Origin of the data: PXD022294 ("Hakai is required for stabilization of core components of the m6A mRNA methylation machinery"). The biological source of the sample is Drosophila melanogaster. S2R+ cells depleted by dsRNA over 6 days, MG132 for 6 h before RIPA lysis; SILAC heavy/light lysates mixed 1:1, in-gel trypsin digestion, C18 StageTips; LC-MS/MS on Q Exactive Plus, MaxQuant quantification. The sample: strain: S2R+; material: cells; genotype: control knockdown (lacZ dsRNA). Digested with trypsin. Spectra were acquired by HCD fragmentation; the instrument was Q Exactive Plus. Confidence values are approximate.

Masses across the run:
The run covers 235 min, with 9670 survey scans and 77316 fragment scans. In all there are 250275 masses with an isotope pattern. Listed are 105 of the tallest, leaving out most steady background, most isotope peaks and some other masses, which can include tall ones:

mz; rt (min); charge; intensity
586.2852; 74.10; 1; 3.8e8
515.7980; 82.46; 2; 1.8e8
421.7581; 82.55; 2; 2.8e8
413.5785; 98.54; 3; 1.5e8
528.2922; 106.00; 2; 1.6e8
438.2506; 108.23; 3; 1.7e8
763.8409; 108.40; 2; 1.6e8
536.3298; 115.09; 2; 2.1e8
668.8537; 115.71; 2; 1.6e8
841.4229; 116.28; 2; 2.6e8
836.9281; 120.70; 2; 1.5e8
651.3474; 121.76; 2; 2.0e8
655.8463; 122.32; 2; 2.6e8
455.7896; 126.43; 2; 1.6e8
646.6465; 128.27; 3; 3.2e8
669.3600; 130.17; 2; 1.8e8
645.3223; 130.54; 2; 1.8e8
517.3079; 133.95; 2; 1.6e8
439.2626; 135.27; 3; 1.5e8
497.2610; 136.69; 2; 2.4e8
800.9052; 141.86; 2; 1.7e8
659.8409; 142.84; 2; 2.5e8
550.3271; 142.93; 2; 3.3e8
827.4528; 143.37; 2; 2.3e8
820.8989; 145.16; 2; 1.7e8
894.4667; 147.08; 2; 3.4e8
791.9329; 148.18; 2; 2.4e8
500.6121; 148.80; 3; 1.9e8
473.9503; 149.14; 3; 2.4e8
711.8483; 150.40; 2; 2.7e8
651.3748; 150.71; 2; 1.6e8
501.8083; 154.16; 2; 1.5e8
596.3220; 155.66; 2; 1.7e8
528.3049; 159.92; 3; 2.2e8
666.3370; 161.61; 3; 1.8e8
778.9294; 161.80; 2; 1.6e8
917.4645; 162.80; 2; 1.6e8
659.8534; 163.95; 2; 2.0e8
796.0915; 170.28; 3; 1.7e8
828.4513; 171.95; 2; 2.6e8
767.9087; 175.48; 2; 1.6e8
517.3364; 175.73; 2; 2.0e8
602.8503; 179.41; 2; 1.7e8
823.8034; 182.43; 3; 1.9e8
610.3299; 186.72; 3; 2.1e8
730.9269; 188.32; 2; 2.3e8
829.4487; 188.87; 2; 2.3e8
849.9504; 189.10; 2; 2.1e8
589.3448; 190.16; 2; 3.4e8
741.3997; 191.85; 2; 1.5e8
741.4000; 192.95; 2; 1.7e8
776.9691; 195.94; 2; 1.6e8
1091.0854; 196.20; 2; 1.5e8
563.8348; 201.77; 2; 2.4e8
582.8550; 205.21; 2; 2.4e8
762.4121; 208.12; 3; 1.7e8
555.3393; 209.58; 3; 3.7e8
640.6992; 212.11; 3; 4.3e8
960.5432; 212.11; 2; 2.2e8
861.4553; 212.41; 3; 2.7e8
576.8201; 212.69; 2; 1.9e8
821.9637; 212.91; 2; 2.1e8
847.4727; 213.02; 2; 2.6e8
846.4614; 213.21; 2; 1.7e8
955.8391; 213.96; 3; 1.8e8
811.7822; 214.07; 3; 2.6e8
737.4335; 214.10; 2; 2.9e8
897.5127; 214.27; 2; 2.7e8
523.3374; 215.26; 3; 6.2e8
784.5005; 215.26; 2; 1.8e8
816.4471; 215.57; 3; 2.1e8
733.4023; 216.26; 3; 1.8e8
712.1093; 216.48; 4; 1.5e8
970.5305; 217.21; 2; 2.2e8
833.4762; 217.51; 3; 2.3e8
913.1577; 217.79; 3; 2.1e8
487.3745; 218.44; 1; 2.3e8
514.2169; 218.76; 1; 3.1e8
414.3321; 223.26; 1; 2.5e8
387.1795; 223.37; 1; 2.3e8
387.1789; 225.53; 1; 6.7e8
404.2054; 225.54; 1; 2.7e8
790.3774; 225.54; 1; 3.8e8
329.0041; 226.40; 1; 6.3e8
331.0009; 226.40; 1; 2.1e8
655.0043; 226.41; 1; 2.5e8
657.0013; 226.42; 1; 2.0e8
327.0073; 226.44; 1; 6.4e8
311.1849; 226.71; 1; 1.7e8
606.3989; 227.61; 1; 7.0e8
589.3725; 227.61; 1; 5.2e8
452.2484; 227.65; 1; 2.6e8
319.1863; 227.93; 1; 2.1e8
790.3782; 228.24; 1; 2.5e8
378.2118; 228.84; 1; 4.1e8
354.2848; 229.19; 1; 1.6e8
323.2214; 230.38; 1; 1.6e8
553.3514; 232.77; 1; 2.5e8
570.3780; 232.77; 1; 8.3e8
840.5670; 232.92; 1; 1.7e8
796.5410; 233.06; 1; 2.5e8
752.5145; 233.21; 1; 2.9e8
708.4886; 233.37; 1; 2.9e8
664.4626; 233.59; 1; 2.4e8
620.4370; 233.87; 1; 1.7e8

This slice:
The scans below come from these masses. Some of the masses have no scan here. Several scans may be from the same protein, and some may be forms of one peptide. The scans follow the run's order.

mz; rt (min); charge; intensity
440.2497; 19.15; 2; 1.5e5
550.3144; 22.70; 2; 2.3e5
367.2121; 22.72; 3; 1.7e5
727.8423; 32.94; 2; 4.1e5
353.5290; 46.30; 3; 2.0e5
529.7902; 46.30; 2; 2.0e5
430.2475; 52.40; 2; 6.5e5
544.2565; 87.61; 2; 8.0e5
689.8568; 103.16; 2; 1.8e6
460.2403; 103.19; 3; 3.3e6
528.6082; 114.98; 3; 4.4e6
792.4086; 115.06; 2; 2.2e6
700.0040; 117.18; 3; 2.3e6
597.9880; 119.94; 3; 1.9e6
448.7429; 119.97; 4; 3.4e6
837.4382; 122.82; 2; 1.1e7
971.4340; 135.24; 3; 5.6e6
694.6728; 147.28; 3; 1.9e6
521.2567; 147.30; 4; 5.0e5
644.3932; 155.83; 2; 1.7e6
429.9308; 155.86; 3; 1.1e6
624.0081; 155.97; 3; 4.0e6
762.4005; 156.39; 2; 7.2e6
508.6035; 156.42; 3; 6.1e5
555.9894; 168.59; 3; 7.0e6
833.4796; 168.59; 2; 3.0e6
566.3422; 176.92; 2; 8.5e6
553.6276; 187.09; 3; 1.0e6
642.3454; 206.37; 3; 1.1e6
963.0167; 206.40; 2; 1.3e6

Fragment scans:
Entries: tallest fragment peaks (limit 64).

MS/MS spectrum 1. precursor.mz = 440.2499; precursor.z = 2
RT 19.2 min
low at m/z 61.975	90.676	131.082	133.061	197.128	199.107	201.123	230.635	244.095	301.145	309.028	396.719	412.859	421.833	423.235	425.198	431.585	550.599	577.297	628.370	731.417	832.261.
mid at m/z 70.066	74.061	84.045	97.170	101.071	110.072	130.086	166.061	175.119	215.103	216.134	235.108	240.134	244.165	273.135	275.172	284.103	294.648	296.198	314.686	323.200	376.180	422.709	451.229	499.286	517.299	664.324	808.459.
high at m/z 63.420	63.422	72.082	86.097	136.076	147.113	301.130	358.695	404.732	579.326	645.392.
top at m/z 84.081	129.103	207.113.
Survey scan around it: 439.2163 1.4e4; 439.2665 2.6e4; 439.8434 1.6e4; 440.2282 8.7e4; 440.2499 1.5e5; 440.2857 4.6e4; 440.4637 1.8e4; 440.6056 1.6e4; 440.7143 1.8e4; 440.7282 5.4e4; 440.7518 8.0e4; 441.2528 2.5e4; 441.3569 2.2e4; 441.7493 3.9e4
Assignments:
y1 +K: 147.113
y2 +Q: 275.172
y4 +EL: 517.299
y5 +K: 645.392
y5²⁺: 323.200
y6 +Y: 808.459
y6²⁺: 404.732
b2 +AY: 235.108
y1-H2O: 129.103
y1-NH3: 130.086
y4-H2O: 499.286
y5-NH3: 628.370
y5-NH3²⁺: 314.686
a2: 207.113
E-H2O immonium: 84.045
K-NH3 immonium: 84.081
L/I immonium: 86.097
Q immonium: 101.071
Y immonium: 136.076
Possible peptides:
1) AYKELQK: 80%
Protein: Uncharacterized protein CG7065 (CG7065, Q7YZA2), if the peptide is right

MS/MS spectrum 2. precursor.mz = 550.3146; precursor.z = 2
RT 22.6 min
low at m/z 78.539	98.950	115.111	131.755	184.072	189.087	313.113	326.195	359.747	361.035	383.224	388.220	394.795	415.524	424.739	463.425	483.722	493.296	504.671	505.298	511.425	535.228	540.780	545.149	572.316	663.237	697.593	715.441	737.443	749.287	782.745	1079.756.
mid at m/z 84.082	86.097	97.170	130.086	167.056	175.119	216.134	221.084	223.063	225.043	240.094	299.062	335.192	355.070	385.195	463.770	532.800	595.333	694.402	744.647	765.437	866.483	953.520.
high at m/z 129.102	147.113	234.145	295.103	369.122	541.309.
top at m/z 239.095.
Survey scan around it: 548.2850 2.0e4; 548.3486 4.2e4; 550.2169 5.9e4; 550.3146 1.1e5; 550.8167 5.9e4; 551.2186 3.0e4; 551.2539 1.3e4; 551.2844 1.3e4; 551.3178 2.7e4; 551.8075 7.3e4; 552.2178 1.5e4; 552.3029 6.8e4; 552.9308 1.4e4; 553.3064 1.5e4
Assignments:
y1 +K: 147.113
y2 +S: 234.145
y3 +T: 335.192
y5 +VA: 505.298
y7 +PI: 715.441
y9²⁺ +NR: 493.296
b3 +NNR: 385.195
b5 +PI: 595.333
b6 +V: 694.402
b7 +A: 765.437
b7²⁺: 383.224
b8 +T: 866.483
b9 +S: 953.520
y1-H2O: 129.102
y1-NH3: 130.086
y2-H2O: 216.134
y4-H2O: 388.220
b8-H2O²⁺: 424.739
a7: 737.443
precursor-H2O²⁺: 541.309
K-NH3 immonium: 84.082
L/I immonium: 86.097
Possible peptides:
1) NNRPIVATSK: 99%
Protein: Uncharacterized protein CG7065 (CG7065, Q7YZA2)

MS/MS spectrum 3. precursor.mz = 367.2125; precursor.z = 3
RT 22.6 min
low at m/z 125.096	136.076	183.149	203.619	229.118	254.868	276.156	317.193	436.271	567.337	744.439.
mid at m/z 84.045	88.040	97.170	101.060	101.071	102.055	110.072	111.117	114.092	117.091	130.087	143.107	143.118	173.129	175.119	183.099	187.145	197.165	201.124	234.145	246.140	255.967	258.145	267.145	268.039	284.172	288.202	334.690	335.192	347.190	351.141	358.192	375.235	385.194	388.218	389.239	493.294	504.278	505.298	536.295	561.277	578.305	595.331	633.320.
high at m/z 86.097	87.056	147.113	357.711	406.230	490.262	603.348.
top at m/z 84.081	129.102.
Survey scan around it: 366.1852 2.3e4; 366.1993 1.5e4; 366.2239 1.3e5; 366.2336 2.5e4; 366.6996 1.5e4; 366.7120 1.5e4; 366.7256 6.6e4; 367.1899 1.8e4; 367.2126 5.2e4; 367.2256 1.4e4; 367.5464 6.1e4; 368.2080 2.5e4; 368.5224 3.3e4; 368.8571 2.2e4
The same neutral mass as scan 2, at another charge and at about the same time. Recurring here: scan 2's b3, b5, y1, y2, y3, y5 and y9²⁺.
Assignments:
y1 +K: 147.113
y2 +S: 234.145
y3 +T: 335.192
y4 +A: 406.230
y4²⁺: 203.619
y5 +V: 505.298
y8²⁺ +RPI: 436.271
y9²⁺ +N: 493.294
b3 +NNR: 385.194
b5 +PI: 595.331
y1-H2O: 129.102
y1-NH3: 130.087
y4-H2O: 388.218
b5-NH3: 578.305
a1: 87.056
a5: 567.337
K-NH3 immonium: 84.081
L/I immonium: 86.097
Possible peptides:
1) NNRPIVATSK: 99%
Protein: Uncharacterized protein CG7065 (CG7065, Q7YZA2)

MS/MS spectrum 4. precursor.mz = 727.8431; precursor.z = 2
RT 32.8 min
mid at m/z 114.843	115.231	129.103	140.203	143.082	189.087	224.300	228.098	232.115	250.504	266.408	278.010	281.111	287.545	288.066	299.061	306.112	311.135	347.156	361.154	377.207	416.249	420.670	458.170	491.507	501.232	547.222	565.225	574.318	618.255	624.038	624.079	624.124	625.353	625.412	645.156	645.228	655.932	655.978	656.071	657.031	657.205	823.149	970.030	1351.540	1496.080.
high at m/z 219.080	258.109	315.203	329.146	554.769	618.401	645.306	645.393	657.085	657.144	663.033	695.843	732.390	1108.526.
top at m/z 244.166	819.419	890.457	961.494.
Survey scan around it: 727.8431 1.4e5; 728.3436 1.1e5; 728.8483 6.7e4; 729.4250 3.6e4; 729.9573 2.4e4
Assignments:
y2 +PK: 244.166
y3 +A: 315.203
y4 +T: 416.249
y6 +SA: 574.318
y8 +SA: 732.390
y9 +S: 819.419
y10 +A: 890.457
y11 +A: 961.494
y12 +M[Oxidation]: 1108.526
y12²⁺: 554.769
b2 +TS: 189.087
b4 +SA: 347.156
b6 +M[Oxidation]A: 565.225
y1-H2O: 129.103
b3-H2O: 258.109
b4-H2O: 329.146
b6-CH4SO: 501.232
b6-H2O: 547.222
b7-H2O: 618.255
precursor-CH4SO²⁺: 695.843
int(AA): 143.082
int(AM[Oxidation]): 219.080
int(SAM[Oxidation]): 306.112
int(AM[Oxidation]AA): 361.154
Possible peptides:
1) TSSAM[Oxidation]AASSASATAPK: 99%
Protein: Uncharacterized protein CG7065 (CG7065, Q7YZA2)

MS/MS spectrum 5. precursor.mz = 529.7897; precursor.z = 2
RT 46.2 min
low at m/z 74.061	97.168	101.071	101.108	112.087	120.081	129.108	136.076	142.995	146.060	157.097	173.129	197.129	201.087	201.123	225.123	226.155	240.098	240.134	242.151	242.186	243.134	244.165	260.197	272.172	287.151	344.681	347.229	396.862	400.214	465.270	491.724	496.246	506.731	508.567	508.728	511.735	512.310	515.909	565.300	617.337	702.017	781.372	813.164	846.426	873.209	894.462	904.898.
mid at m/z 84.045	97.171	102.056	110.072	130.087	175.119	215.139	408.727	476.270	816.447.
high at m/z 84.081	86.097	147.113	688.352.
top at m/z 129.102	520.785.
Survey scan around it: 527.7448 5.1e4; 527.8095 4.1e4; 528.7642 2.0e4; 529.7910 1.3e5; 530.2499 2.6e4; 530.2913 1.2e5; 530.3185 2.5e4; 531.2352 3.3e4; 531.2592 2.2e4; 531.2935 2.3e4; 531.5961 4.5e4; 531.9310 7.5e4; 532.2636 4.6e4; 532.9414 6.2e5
Assignments:
y1 +K: 147.113
y2 +I: 260.197
y3 +S: 347.229
y4 +E: 476.270
y6 +PD: 688.352
y6²⁺: 344.681
y7 +K: 816.447
y7²⁺: 408.727
y8²⁺ +L: 465.270
b2 +EL: 243.134
y1-H2O: 129.102
y1-NH3: 130.087
y2-H2O: 242.186
y5-H2O²⁺: 287.151
y7-NH3²⁺: 400.214
b2-H2O: 225.123
b5-H2O: 565.300
b7-H2O: 781.372
b8-H2O: 894.462
a1: 102.056
a2: 215.139
precursor-H2O²⁺: 520.785
int(SI-CO): 173.129
int(SI): 201.123
int(KP): 226.155
E-H2O immonium: 84.045
K-NH3 immonium: 84.081
L/I immonium: 86.097
K immonium: 101.108
Possible peptides:
1) ELKPDESIK: 99%
Protein: Uncharacterized protein CG7065 (CG7065, Q7YZA2)

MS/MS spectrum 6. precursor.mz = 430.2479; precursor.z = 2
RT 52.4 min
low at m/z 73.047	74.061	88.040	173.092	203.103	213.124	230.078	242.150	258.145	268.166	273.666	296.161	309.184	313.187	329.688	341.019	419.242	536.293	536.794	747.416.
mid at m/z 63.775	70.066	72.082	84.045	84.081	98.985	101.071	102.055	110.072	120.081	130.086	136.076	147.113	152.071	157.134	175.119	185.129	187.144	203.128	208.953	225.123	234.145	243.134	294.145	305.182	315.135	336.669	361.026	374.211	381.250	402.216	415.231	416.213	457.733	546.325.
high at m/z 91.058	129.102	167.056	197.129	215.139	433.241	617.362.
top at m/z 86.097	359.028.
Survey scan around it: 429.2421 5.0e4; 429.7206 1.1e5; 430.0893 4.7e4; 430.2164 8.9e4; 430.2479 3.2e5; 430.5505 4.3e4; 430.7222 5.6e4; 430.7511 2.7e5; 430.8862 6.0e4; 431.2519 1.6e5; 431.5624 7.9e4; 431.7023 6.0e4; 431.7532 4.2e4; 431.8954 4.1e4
Assignments:
y1 +K: 147.113
y2 +S: 234.145
y3 +A: 305.182
y4 +Q: 433.241
y5 +I: 546.325
y5²⁺: 273.666
y6 +A: 617.362
y6²⁺: 309.184
b2 +EL: 243.134
y1-H2O: 129.102
y1-NH3: 130.086
y4-H2O: 415.231
y4-NH3: 416.213
b2-H2O: 225.123
b3-H2O: 296.161
a1: 102.055
a2: 215.139
int(AIQ): 313.187
E-H2O immonium: 84.045
K-NH3 immonium: 84.081
L/I immonium: 86.097
Q immonium: 101.071
Possible peptides:
1) ELAIQASK: 99%
Protein: Uncharacterized protein CG7065 (CG7065, Q7YZA2)

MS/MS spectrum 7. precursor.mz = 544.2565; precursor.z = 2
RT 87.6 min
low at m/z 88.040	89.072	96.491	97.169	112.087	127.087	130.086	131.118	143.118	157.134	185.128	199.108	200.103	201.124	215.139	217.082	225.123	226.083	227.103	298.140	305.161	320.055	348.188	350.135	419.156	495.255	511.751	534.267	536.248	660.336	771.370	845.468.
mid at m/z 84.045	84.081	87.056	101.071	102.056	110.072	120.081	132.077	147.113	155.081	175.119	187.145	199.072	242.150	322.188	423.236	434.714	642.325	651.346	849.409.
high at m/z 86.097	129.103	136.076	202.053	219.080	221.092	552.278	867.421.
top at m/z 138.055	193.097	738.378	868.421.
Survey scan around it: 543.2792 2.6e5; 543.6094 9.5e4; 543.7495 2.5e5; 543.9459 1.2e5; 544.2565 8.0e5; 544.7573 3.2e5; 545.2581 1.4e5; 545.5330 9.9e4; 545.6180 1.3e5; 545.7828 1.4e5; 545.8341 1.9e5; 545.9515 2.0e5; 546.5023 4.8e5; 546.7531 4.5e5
Assignments:
y1 +R: 175.119
y2 +F: 322.188
y3 +T: 423.236
y4 +E: 552.278
y5 +V: 651.346
y6 +S: 738.378
y7 +E: 867.421
b2 +GY: 221.092
b3 +E: 350.135
y2-NH3: 305.161
y4-H2O: 534.267
y7-H2O: 849.409
b4-H2O: 419.156
a2: 193.097
int(ES-H2O): 199.072
int(ES): 217.082
E-H2O immonium: 84.045
E immonium: 102.056
R-NH3 immonium: 112.087
F immonium: 120.081
Y immonium: 136.076
Possible peptides:
1) GYESVETFR: 99%
Protein: Uncharacterized protein CG7065 (CG7065, Q7YZA2)

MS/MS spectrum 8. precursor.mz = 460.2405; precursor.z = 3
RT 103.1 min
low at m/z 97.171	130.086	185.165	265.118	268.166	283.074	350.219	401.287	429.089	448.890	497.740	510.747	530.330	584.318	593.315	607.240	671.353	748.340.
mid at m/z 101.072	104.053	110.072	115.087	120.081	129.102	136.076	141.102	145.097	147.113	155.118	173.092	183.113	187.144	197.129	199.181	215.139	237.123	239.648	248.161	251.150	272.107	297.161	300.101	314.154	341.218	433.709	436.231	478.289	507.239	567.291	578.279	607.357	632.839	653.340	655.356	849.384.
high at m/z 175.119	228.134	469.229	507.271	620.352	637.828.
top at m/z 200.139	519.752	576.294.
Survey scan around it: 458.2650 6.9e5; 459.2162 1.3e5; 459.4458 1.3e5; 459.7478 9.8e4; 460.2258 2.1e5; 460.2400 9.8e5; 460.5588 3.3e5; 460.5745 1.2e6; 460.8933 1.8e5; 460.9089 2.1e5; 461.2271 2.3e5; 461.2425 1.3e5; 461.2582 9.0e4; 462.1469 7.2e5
Assignments:
y1 +R: 175.119
y3 +FR: 478.289
y3²⁺: 239.648
y4 +D: 593.315
y4²⁺: 297.161
y7²⁺ +TGD: 433.709
y8²⁺ +A: 469.229
y9²⁺ +T: 519.752
y10²⁺ +I: 576.294
y11²⁺ +L: 632.839
b2 +NL: 228.134
b3 +I: 341.218
y6-NH3: 748.340
y7-NH3: 849.384
y9-H2O²⁺: 510.747
y10-H2O²⁺: 567.291
a2: 200.139
int(TA-CO): 145.097
int(TA): 173.092
int(IT-CO): 187.144
int(IT-H2O): 197.129
int(IT): 215.139
F immonium: 120.081
Possible peptides:
1) NLITATGDDFRR: 99%
Protein: Uncharacterized protein CG7065 (CG7065, Q7YZA2)
Probably co-isolated: IHVSFSMAGSDTK (3+, m/z 460.56): y1 147.113, y2 248.161, b2 251.150, b3 350.219, y5 507.239, y6 578.279, b5 584.318, b6 671.353

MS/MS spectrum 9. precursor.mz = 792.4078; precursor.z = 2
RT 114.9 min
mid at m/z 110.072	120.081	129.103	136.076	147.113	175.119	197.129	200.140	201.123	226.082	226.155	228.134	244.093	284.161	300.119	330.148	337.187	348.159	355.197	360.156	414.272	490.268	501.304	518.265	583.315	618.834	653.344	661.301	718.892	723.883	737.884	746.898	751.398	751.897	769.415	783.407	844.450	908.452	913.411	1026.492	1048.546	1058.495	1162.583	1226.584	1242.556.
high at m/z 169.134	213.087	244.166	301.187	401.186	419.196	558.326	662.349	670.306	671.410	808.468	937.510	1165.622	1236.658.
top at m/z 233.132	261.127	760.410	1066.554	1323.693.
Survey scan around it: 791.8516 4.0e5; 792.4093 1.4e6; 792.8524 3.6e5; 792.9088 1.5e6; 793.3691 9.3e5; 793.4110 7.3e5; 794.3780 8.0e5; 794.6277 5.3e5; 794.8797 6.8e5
Assignments:
y1 +K: 147.113
y2 +P: 244.166
y3 +G: 301.187
y4 +L: 414.272
y5 +S: 501.304
y6 +G: 558.326
y7 +L: 671.410
y8 +H: 808.468
y9 +E: 937.510
y10 +E: 1066.554
y11 +V: 1165.622
y11²⁺: 583.315
y12 +A: 1236.658
y12²⁺: 618.834
y13 +S: 1323.693
y13²⁺: 662.349
y14²⁺ +L: 718.892
b2 +M[Oxidation]L: 261.127
b3 +S: 348.159
b4 +A: 419.196
b5 +V: 518.265
b8 +EEH: 913.411
b9 +L: 1026.492
y1-H2O: 129.103
y2-H2O: 226.155
y3-NH3: 284.161
y10-H2O: 1048.546
y13-H2O²⁺: 653.344
b2-CH4SO: 197.129
b3-H2O: 330.148
b4-CH4SO: 355.197
b4-H2O: 401.186
a2: 233.132
a5: 490.268
precursor-CH4SO²⁺: 760.410
precursor-H2O²⁺: 783.407
int(LS): 201.123
H immonium: 110.072
Possible peptides:
1) M[Oxidation]LSAVEEHLGSLGPK: 99%
Protein: Uncharacterized protein CG7065 (CG7065, Q7YZA2)

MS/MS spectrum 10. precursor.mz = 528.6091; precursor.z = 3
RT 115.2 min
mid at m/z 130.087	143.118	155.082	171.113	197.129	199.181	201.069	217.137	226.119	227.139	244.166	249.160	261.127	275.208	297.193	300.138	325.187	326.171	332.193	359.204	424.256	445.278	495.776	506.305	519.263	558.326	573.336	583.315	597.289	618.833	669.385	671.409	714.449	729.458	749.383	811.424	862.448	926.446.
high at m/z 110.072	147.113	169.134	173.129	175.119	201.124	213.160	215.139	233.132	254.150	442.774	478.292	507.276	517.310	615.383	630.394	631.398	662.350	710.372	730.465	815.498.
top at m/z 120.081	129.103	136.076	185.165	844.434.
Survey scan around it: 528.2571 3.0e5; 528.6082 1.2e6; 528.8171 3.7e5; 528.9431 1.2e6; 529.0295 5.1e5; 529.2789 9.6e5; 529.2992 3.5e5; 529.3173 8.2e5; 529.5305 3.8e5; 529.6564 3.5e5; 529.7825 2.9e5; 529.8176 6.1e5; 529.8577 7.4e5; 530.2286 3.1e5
The same neutral mass as scan 9, at another charge and at about the same time. Recurring here: scan 9's b2, y1, y2, y6, y7, y11²⁺, y12²⁺ and y13²⁺.
Assignments:
y1 +K: 147.113
y2 +P: 244.166
y6: 558.326
y7 +L: 671.409
y11²⁺: 583.315
y12²⁺ +A: 618.833
y13²⁺ +S: 662.350
b2 +M[Oxidation]L: 261.127
y1-H2O: 129.103
y1-NH3: 130.087
y2-NH3: 227.139
y14-NH3²⁺: 710.372
b2-CH4SO: 197.129
a2: 233.132
precursor-CH4SO³⁺: 507.276
H immonium: 110.072
Possible peptides:
1) M[Oxidation]LSAVEEHLGSLGPK: 99%
Protein: Uncharacterized protein CG7065 (CG7065, Q7YZA2)

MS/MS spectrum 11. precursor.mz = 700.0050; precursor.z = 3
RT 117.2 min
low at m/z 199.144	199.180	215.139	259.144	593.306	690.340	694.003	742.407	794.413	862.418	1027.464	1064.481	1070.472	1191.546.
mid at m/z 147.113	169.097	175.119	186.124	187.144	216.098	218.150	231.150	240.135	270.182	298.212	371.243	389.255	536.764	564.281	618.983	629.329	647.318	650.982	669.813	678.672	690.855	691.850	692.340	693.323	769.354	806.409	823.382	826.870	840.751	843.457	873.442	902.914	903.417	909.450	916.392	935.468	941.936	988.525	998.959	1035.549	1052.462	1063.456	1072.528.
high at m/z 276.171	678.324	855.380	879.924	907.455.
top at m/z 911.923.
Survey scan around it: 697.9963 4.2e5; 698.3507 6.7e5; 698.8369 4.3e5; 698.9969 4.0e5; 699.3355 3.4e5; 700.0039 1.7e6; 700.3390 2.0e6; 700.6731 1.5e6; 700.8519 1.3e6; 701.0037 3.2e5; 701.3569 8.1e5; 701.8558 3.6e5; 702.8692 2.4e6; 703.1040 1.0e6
Assignments:
y1 +R: 175.119
y4 +LM[Oxidation]E: 564.281
y5 +E: 693.323
y6 +L: 806.409
y7 +T: 907.455
y8 +K: 1035.549
y10²⁺ +EE: 647.318
y12²⁺ +ED: 769.354
y13²⁺ +D: 826.870
y14²⁺ +G: 855.380
y15²⁺ +L: 911.923
y16³⁺ +K: 650.982
b2 +FK: 276.171
b3 +L: 389.255
b6 +GDE: 690.340
b9 +DEE: 1063.456
b10 +K: 1191.546
y5-CH4SO: 629.329
y6-CH4SO: 742.407
y7-CH4SO: 843.457
y14-CH4SO²⁺: 823.382
y15-CH4SO²⁺: 879.924
y15-H2O²⁺: 902.914
y15-NH3²⁺: 903.417
b2-NH3: 259.144
b3-H2O: 371.243
b3-H2O²⁺: 186.124
precursor-CH4SO³⁺: 678.672
precursor-H2O³⁺: 694.003
int(TL-CO): 187.144
int(TL): 215.139
Possible peptides:
1) FKLGDEDEEKTLELM[Oxidation]ER: 99%
Protein: Uncharacterized protein CG7065 (CG7065, Q7YZA2)

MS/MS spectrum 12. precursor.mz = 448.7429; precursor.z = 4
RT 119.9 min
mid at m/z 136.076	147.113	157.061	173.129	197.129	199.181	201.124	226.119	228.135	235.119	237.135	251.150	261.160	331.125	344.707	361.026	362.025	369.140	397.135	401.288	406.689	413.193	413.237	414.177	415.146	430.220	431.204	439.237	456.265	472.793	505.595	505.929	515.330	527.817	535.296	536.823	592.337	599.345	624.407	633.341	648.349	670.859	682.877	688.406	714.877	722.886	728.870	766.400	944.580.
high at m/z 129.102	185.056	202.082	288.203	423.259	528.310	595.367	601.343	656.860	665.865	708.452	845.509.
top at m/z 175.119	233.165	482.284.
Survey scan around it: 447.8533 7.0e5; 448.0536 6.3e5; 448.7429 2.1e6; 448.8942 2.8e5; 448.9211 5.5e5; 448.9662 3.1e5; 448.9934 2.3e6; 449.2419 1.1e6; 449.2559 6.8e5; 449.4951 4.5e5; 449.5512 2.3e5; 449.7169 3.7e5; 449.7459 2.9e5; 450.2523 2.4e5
Assignments:
y1 +R: 175.119
y2 +L: 288.203
y4 +GH: 482.284
y5 +I: 595.367
y6 +L: 708.452
y7 +H: 845.509
y7²⁺: 423.259
y8 +V: 944.580
y8²⁺: 472.793
y9²⁺ +Q: 536.823
y10²⁺ +E: 601.343
y11²⁺ +E: 665.865
y12²⁺ +N: 722.886
y13²⁺ +S: 766.400
b2 +FL: 261.160
y9-NH3²⁺: 528.310
y10-H2O²⁺: 592.337
y11-H2O²⁺: 656.860
a2: 233.165
int(LS-CO): 173.129
int(LS): 201.124
int(SN): 202.082
int(QV): 228.135
int(VH): 237.135
int(HL): 251.150
int(SNE): 331.125
Possible peptides:
1) FLSNEEQVHLIGHLR: 99%
Protein: Uncharacterized protein CG7065 (CG7065, Q7YZA2)

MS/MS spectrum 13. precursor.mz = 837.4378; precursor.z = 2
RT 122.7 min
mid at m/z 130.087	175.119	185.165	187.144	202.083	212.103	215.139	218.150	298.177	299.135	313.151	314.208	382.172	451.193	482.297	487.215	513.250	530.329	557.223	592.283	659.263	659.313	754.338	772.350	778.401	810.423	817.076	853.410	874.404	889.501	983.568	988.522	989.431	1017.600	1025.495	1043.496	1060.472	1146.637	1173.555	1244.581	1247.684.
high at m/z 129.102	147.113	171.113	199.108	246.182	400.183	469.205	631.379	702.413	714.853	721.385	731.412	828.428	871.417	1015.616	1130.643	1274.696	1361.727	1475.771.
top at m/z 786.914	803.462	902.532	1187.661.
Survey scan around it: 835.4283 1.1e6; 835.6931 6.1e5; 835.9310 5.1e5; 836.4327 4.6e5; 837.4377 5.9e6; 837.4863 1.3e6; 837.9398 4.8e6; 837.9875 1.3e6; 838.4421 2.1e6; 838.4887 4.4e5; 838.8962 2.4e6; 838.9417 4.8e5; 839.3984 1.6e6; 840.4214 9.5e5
Assignments:
y1 +K: 147.113
y2 +V: 246.182
y5 +GNL: 530.329
y6 +T: 631.379
y7 +A: 702.413
y8 +T: 803.462
y9 +V: 902.532
y10 +L: 1015.616
y11 +D: 1130.643
y12 +G: 1187.661
y13 +S: 1274.696
y14 +S: 1361.727
y15 +N: 1475.771
y16²⁺ +P: 786.914
b2 +TP: 199.108
b3 +N: 313.151
b4 +S: 400.183
b5 +S: 487.215
b7 +GD: 659.263
b8 +L: 772.350
b9 +V: 871.417
b11 +TA: 1043.496
y1-H2O: 129.102
y1-NH3: 130.087
y16-NH3²⁺: 778.401
b4-H2O: 382.172
b5-H2O: 469.205
b8-H2O: 754.338
b9-H2O: 853.410
b11-H2O: 1025.495
a2: 171.113
precursor-H2O²⁺: 828.428
int(NS): 202.083
int(PN): 212.103
int(PNS): 299.135
int(LVT): 314.208
Possible peptides:
1) TPNSSGDLVTATGNLVK: 99%
Protein: Uncharacterized protein CG7065 (CG7065, Q7YZA2)

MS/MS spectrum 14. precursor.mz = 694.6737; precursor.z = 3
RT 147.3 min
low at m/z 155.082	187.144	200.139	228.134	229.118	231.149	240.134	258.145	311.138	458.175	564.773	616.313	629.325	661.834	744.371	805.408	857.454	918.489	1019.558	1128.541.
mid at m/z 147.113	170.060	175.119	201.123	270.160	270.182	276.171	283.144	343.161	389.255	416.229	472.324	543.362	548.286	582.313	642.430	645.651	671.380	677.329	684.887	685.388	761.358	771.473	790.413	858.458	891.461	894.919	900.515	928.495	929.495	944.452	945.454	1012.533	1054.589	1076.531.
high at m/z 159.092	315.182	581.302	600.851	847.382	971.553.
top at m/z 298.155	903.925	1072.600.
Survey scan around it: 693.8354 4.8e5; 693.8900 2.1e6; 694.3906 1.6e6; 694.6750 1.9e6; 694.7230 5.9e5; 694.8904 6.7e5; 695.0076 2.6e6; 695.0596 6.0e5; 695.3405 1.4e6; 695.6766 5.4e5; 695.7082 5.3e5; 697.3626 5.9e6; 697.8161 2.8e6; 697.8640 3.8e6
Compared with scan 11, this peptide measures about 15.99 Da lighter. The peaks in common include that scan's b2, b3 and y1. Moved by the same mass: scan 11's y4 to 548.286, y5 to 677.329, y6 to 790.413, y7 to 891.461, y8 to 1019.558.
Assignments:
y1 +R: 175.119
y4 +LME: 548.286
y5 +E: 677.329
y6 +L: 790.413
y7 +T: 891.461
y8 +K: 1019.558
y12²⁺: 761.358
y14²⁺ +GD: 847.382
y15²⁺ +L: 903.925
y16³⁺ +K: 645.651
b2 +FK: 276.171
b3 +L: 389.255
y15-H2O²⁺: 894.919
b16-H2O²⁺: 945.454
Possible peptides:
1) FKLGDEDEEKTLELMER: 99%
Protein: Uncharacterized protein CG7065 (CG7065, Q7YZA2)
Probably co-isolated: WKTAEEVAALIR (2+, m/z 693.89): b2 315.182, b3 416.229, y4 472.324, y5 543.362, b5 616.313, y6 642.430, y7 771.473, y8 900.515, y9 971.553, y10 1072.600

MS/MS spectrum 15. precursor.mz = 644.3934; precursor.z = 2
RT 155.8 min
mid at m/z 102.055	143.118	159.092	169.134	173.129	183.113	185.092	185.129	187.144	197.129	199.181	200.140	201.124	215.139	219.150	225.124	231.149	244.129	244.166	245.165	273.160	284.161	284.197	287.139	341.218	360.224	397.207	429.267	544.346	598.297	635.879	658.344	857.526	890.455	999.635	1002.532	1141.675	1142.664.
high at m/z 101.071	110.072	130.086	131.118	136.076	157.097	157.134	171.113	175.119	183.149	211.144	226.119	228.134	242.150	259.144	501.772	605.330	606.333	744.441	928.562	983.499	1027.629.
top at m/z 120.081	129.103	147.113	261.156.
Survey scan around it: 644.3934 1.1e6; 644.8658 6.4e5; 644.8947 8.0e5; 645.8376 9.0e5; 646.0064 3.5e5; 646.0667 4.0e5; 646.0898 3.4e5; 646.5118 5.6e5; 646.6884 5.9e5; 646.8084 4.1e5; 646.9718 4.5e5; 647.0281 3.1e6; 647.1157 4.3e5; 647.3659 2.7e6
Assignments:
y1 +K: 147.113
y2 +N: 261.156
y3 +V: 360.224
y5 +IA: 544.346
b6: 744.441
b7 +I: 857.526
b7²⁺: 429.267
b8 +A: 928.562
b9 +V: 1027.629
b10 +N: 1141.675
y1-H2O: 129.103
y1-NH3: 130.086
y2-NH3: 244.129
a9: 999.635
precursor-NH3²⁺: 635.879
int(IAV): 284.197
F immonium: 120.081
Possible peptides:
1) RIVLFDIAVNK: 99%
Protein: Uncharacterized protein CG7065 (CG7065, Q7YZA2)

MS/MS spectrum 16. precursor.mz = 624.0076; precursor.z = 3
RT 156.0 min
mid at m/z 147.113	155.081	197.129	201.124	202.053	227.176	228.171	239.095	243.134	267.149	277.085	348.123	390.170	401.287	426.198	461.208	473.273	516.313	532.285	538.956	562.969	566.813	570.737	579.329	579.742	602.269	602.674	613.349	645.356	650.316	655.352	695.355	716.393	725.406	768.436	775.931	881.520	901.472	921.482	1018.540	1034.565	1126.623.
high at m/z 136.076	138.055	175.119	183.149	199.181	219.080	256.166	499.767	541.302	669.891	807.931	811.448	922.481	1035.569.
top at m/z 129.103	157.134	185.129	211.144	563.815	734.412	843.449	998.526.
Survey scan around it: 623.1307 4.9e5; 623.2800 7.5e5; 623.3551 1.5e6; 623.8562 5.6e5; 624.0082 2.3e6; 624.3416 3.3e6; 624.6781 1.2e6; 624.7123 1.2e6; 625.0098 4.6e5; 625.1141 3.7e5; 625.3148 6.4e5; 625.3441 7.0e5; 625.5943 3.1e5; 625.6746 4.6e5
Assignments:
y1 +R: 175.119
y3 +LL: 401.287
y4 +D: 516.313
y5 +E: 645.356
y6 +A: 716.393
y8 +NA: 901.472
y9 +P: 998.526
y9²⁺: 499.767
y10 +K: 1126.623
y10²⁺: 563.815
y11²⁺ +V: 613.349
y12²⁺ +L: 669.891
y13²⁺ +E: 734.412
y14²⁺ +M[Oxidation]: 807.931
y14³⁺: 538.956
y15²⁺ +A: 843.449
b2 +AL: 185.129
b3 +A: 256.166
y13-H2O²⁺: 725.406
y14-CH4SO²⁺: 775.931
y15-CH4SO²⁺: 811.448
a2: 157.134
a3: 228.171
precursor-CH4SO³⁺: 602.674
int(LL-CO): 199.181
int(AM[Oxidation]): 219.080
int(LL): 227.176
int(EL): 243.134
int(M[Oxidation]E): 277.085
int(AM[Oxidation]E): 348.123
int(M[Oxidation]EL): 390.170
int(LAM[Oxidation]E): 461.208
Possible peptides:
1) ALAM[Oxidation]ELVKPNAAEDLLR: 99%
Protein: Uncharacterized protein CG7065 (CG7065, Q7YZA2)
Probably co-isolated: VRGDINLLIC[Nethylmaleimide]GDPGTAK (3+, m/z 623.00): y1 147.113, y5 473.273, b6 655.352, b7 768.436, b8 881.520

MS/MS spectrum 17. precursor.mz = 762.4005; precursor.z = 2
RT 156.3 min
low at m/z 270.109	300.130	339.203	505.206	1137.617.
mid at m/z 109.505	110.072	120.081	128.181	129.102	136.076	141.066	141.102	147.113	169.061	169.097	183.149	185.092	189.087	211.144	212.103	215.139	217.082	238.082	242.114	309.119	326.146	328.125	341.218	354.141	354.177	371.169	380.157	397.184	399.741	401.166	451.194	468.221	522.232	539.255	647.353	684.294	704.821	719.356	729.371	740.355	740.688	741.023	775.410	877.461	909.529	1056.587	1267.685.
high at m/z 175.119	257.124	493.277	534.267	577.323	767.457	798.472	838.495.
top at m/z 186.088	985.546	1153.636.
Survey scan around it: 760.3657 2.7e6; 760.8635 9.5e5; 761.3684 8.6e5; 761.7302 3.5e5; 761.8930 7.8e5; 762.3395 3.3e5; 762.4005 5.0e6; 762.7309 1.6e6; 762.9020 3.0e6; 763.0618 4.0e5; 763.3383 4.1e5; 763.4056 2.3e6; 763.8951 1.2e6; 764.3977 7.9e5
Assignments:
y1 +R: 175.119
y4 +PFD: 534.267
y5 +L: 647.353
y6 +Q: 775.410
y8 +PI: 985.546
y8²⁺: 493.277
y9 +A: 1056.587
y10 +P: 1153.636
y10²⁺: 577.323
y11 +N: 1267.685
b2 +AN: 186.088
b3 +A: 257.124
b4 +N: 371.169
b5 +P: 468.221
b6 +A: 539.255
b9 +PIQ: 877.461
b2-NH3: 169.061
b4-NH3: 354.141
b5-NH3: 451.194
b6-NH3: 522.232
int(PA-CO): 141.102
int(PA): 169.097
int(PI-CO): 183.149
int(PI): 211.144
int(NP): 212.103
int(NAN): 300.130
int(PIQ): 339.203
int(ANPA): 354.177
int(NANP): 397.184
F immonium: 120.081
Possible peptides:
1) ANANPAPIQLPFDR: 99%
Protein: Uncharacterized protein CG7065 (CG7065, Q7YZA2)

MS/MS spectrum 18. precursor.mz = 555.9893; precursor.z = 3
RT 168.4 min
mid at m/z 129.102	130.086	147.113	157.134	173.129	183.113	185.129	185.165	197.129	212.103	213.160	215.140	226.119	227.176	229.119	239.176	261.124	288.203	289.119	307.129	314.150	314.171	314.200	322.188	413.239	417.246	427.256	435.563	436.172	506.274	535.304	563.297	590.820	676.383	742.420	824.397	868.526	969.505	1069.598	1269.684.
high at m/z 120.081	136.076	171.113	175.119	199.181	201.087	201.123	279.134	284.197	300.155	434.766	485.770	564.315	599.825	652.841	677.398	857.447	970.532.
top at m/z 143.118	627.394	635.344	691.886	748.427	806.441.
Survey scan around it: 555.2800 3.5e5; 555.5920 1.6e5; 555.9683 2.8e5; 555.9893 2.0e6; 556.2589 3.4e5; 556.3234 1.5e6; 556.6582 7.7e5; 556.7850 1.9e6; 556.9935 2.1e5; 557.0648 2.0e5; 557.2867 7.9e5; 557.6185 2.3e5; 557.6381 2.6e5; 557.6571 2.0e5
Assignments:
y1 +R: 175.119
y5: 627.394
y5²⁺: 314.200
y6 +D: 742.420
y7 +D: 857.447
y8 +L: 970.532
y8²⁺: 485.770
y9 +V: 1069.598
y9²⁺: 535.304
y10²⁺ +E: 599.825
y11 +A: 1269.684
y11²⁺: 635.344
y12²⁺ +I: 691.886
y13²⁺ +L: 748.427
b2 +GI: 171.113
b3 +L: 284.197
y10-H2O²⁺: 590.820
a2: 143.118
int(IA-CO): 157.134
int(IA): 185.129
int(VL-CO): 185.165
int(IL-CO): 199.181
int(AE): 201.087
int(EV-CO): 201.123
int(VL): 213.160
int(PQ): 226.119
int(IL): 227.176
int(EV): 229.119
int(AEV): 300.155
int(IAE): 314.171
int(IAEV): 413.239
int(LIAE): 427.256
Possible peptides:
1) GILIAEVLDDPQKVR: 99%
Protein: Uncharacterized protein CG7065 (CG7065, Q7YZA2)

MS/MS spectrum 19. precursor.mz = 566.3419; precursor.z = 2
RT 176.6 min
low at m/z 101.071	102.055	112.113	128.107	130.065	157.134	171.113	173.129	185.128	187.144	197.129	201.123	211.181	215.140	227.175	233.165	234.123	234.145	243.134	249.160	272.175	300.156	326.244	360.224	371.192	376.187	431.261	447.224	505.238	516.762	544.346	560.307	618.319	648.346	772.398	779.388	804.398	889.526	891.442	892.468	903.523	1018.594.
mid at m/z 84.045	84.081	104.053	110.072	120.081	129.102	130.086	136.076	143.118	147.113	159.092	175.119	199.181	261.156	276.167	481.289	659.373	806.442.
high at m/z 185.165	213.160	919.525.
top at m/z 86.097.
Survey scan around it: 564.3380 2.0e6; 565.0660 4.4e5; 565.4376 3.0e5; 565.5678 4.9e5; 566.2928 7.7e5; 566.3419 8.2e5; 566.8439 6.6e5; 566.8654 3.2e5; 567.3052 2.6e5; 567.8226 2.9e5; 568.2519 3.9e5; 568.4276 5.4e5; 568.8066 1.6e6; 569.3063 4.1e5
Against scan 15, the neutral mass is about 156.10 Da lighter. Shared peaks include that scan's y1, y2, y3 and y5.
Assignments:
y1 +K: 147.113
y2 +N: 261.156
y3 +V: 360.224
y4 +A: 431.261
y5 +I: 544.346
y6 +D: 659.373
y7 +F: 806.442
y8 +L: 919.525
y9 +V: 1018.594
b2 +IV: 213.160
b3 +L: 326.244
y1-H2O: 129.102
y1-NH3: 130.086
a2: 185.165
int(AV-CO): 143.118
int(IA-CO): 157.134
int(AV): 171.113
int(IA): 185.128
int(DIA): 300.156
int(LFD): 376.187
int(FDIA): 447.224
K-NH3 immonium: 84.081
L/I immonium: 86.097
F immonium: 120.081
Possible peptides:
1) IVLFDIAVNK: 99%
Protein: Uncharacterized protein CG7065 (CG7065, Q7YZA2)

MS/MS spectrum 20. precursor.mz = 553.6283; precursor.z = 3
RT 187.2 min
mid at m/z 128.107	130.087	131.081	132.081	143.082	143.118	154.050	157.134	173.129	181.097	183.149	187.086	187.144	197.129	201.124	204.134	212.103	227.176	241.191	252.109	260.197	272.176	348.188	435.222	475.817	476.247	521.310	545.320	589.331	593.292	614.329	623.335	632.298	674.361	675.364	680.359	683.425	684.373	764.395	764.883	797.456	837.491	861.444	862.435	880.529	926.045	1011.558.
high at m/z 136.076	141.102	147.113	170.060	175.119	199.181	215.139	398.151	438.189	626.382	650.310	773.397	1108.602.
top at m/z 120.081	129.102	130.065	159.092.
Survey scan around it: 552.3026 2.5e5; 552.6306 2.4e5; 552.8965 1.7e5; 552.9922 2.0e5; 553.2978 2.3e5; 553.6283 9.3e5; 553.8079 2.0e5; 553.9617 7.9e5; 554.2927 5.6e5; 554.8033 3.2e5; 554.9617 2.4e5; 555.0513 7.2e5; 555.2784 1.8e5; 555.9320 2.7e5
Assignments:
y1 +K: 147.113
y2 +L: 260.197
y3²⁺ +F: 204.134
y4 +N: 521.310
y5 +Y: 684.373
y6 +L: 797.456
y8 +DV: 1011.558
y9 +P: 1108.602
y10²⁺ +H: 623.335
y11²⁺ +N: 680.359
y12²⁺ +W: 773.397
y1-H2O: 129.102
y1-NH3: 130.087
y10-H2O²⁺: 614.329
y12-H2O²⁺: 764.395
y12-NH3²⁺: 764.883
a2: 272.176
int(WNH): 438.189
F immonium: 120.081
Y immonium: 136.076
W immonium: 159.092
Possible peptides:
1) IWNHPDVLYNFLK: 99%
Protein: Helicase ARIP4 (Arip4, Q9W1A8)

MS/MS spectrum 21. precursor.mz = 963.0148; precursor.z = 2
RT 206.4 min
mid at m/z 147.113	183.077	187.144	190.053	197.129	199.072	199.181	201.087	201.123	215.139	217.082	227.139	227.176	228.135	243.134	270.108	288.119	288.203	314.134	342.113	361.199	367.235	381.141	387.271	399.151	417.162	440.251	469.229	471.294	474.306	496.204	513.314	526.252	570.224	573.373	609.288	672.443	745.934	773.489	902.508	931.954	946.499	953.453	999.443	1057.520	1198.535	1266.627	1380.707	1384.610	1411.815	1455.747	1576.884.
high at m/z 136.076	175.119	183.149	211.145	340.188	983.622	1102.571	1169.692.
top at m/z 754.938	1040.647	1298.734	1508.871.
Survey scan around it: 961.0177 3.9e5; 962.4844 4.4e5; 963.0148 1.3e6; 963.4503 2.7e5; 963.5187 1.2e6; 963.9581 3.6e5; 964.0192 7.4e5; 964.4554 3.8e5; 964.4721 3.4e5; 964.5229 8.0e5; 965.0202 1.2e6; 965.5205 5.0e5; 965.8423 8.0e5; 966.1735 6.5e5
Assignments:
y1 +R: 175.119
y2 +L: 288.203
y3 +V: 387.271
y4 +S: 474.306
y5 +V: 573.373
y6 +V: 672.443
y7 +T: 773.489
y9 +PL: 983.622
y10 +G: 1040.647
y11 +E: 1169.692
y12 +E: 1298.734
y13 +I: 1411.815
y14 +P: 1508.871
y14²⁺: 754.938
b2 +EA: 201.087
b3 +S: 288.119
b4 +E: 417.162
y14-H2O²⁺: 745.934
b2-H2O: 183.077
b3-H2O: 270.108
b4-H2O: 399.151
b5-H2O: 496.204
b6-H2O: 609.288
int(PI-CO): 183.149
int(LT-CO): 187.144
int(LT-H2O): 197.129
int(SE-H2O): 199.072
int(TV): 201.123
int(PI): 211.145
int(LT): 215.139
int(SE): 217.082
int(IE): 243.134
int(SEP): 314.134
int(EPI): 340.188
int(EPIE): 469.229
int(PIEEG): 526.252
Possible peptides:
1) EASEPIEEGPLTVVSVLR: 99%
Protein: Uncharacterized protein CG7065 (CG7065, Q7YZA2)

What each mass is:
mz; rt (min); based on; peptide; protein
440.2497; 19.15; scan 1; AYKELQK (uncertain); CG7065, if the peptide is right
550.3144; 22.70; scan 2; NNRPIVATSK; CG7065
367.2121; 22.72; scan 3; NNRPIVATSK; CG7065
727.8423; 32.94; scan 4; TSSAM[Oxidation]AASSASATAPK; CG7065
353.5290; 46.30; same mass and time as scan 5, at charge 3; ELKPDESIK; CG7065
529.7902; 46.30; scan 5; ELKPDESIK; CG7065
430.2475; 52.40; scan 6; ELAIQASK; CG7065
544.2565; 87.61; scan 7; GYESVETFR; CG7065
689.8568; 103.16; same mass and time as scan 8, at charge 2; NLITATGDDFRR; CG7065
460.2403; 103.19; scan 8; NLITATGDDFRR; CG7065
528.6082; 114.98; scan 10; M[Oxidation]LSAVEEHLGSLGPK; CG7065
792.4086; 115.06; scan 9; M[Oxidation]LSAVEEHLGSLGPK; CG7065
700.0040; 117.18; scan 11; FKLGDEDEEKTLELM[Oxidation]ER; CG7065
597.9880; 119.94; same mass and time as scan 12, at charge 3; FLSNEEQVHLIGHLR; CG7065
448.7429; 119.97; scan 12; FLSNEEQVHLIGHLR; CG7065
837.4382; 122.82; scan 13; TPNSSGDLVTATGNLVK; CG7065
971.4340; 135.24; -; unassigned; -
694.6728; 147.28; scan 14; FKLGDEDEEKTLELMER; CG7065
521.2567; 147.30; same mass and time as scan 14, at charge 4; FKLGDEDEEKTLELMER; CG7065
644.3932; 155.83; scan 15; RIVLFDIAVNK; CG7065
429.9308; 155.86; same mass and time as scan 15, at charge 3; RIVLFDIAVNK; CG7065
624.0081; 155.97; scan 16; ALAM[Oxidation]ELVKPNAAEDLLR; CG7065
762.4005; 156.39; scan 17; ANANPAPIQLPFDR; CG7065
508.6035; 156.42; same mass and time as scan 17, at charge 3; ANANPAPIQLPFDR; CG7065
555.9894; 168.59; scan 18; GILIAEVLDDPQKVR; CG7065
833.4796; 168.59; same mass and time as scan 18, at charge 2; GILIAEVLDDPQKVR; CG7065
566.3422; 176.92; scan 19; IVLFDIAVNK; CG7065
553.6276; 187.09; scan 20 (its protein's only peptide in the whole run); IWNHPDVLYNFLK; Arip4 (rests on one peptide)
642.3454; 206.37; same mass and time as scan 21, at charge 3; EASEPIEEGPLTVVSVLR; CG7065
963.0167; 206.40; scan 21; EASEPIEEGPLTVVSVLR; CG7065

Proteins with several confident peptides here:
- Scans 2, 3, 4, 5, 6, 7, 8, 9, 10, 11, 12, 13, 14, 15, 16, 17, 18, 19 and 21: 16 peptides of Uncharacterized protein CG7065 (CG7065, Q7YZA2). These scans cover residues 99-115, 126-137, 170-178, 262-269, 348-358, 367-383, 412-421, 548-556, 587-619, 627-643, 660-674, 705-718, 850-864 and 924-939 of its 1231 residues. Scan 1 may belong here too.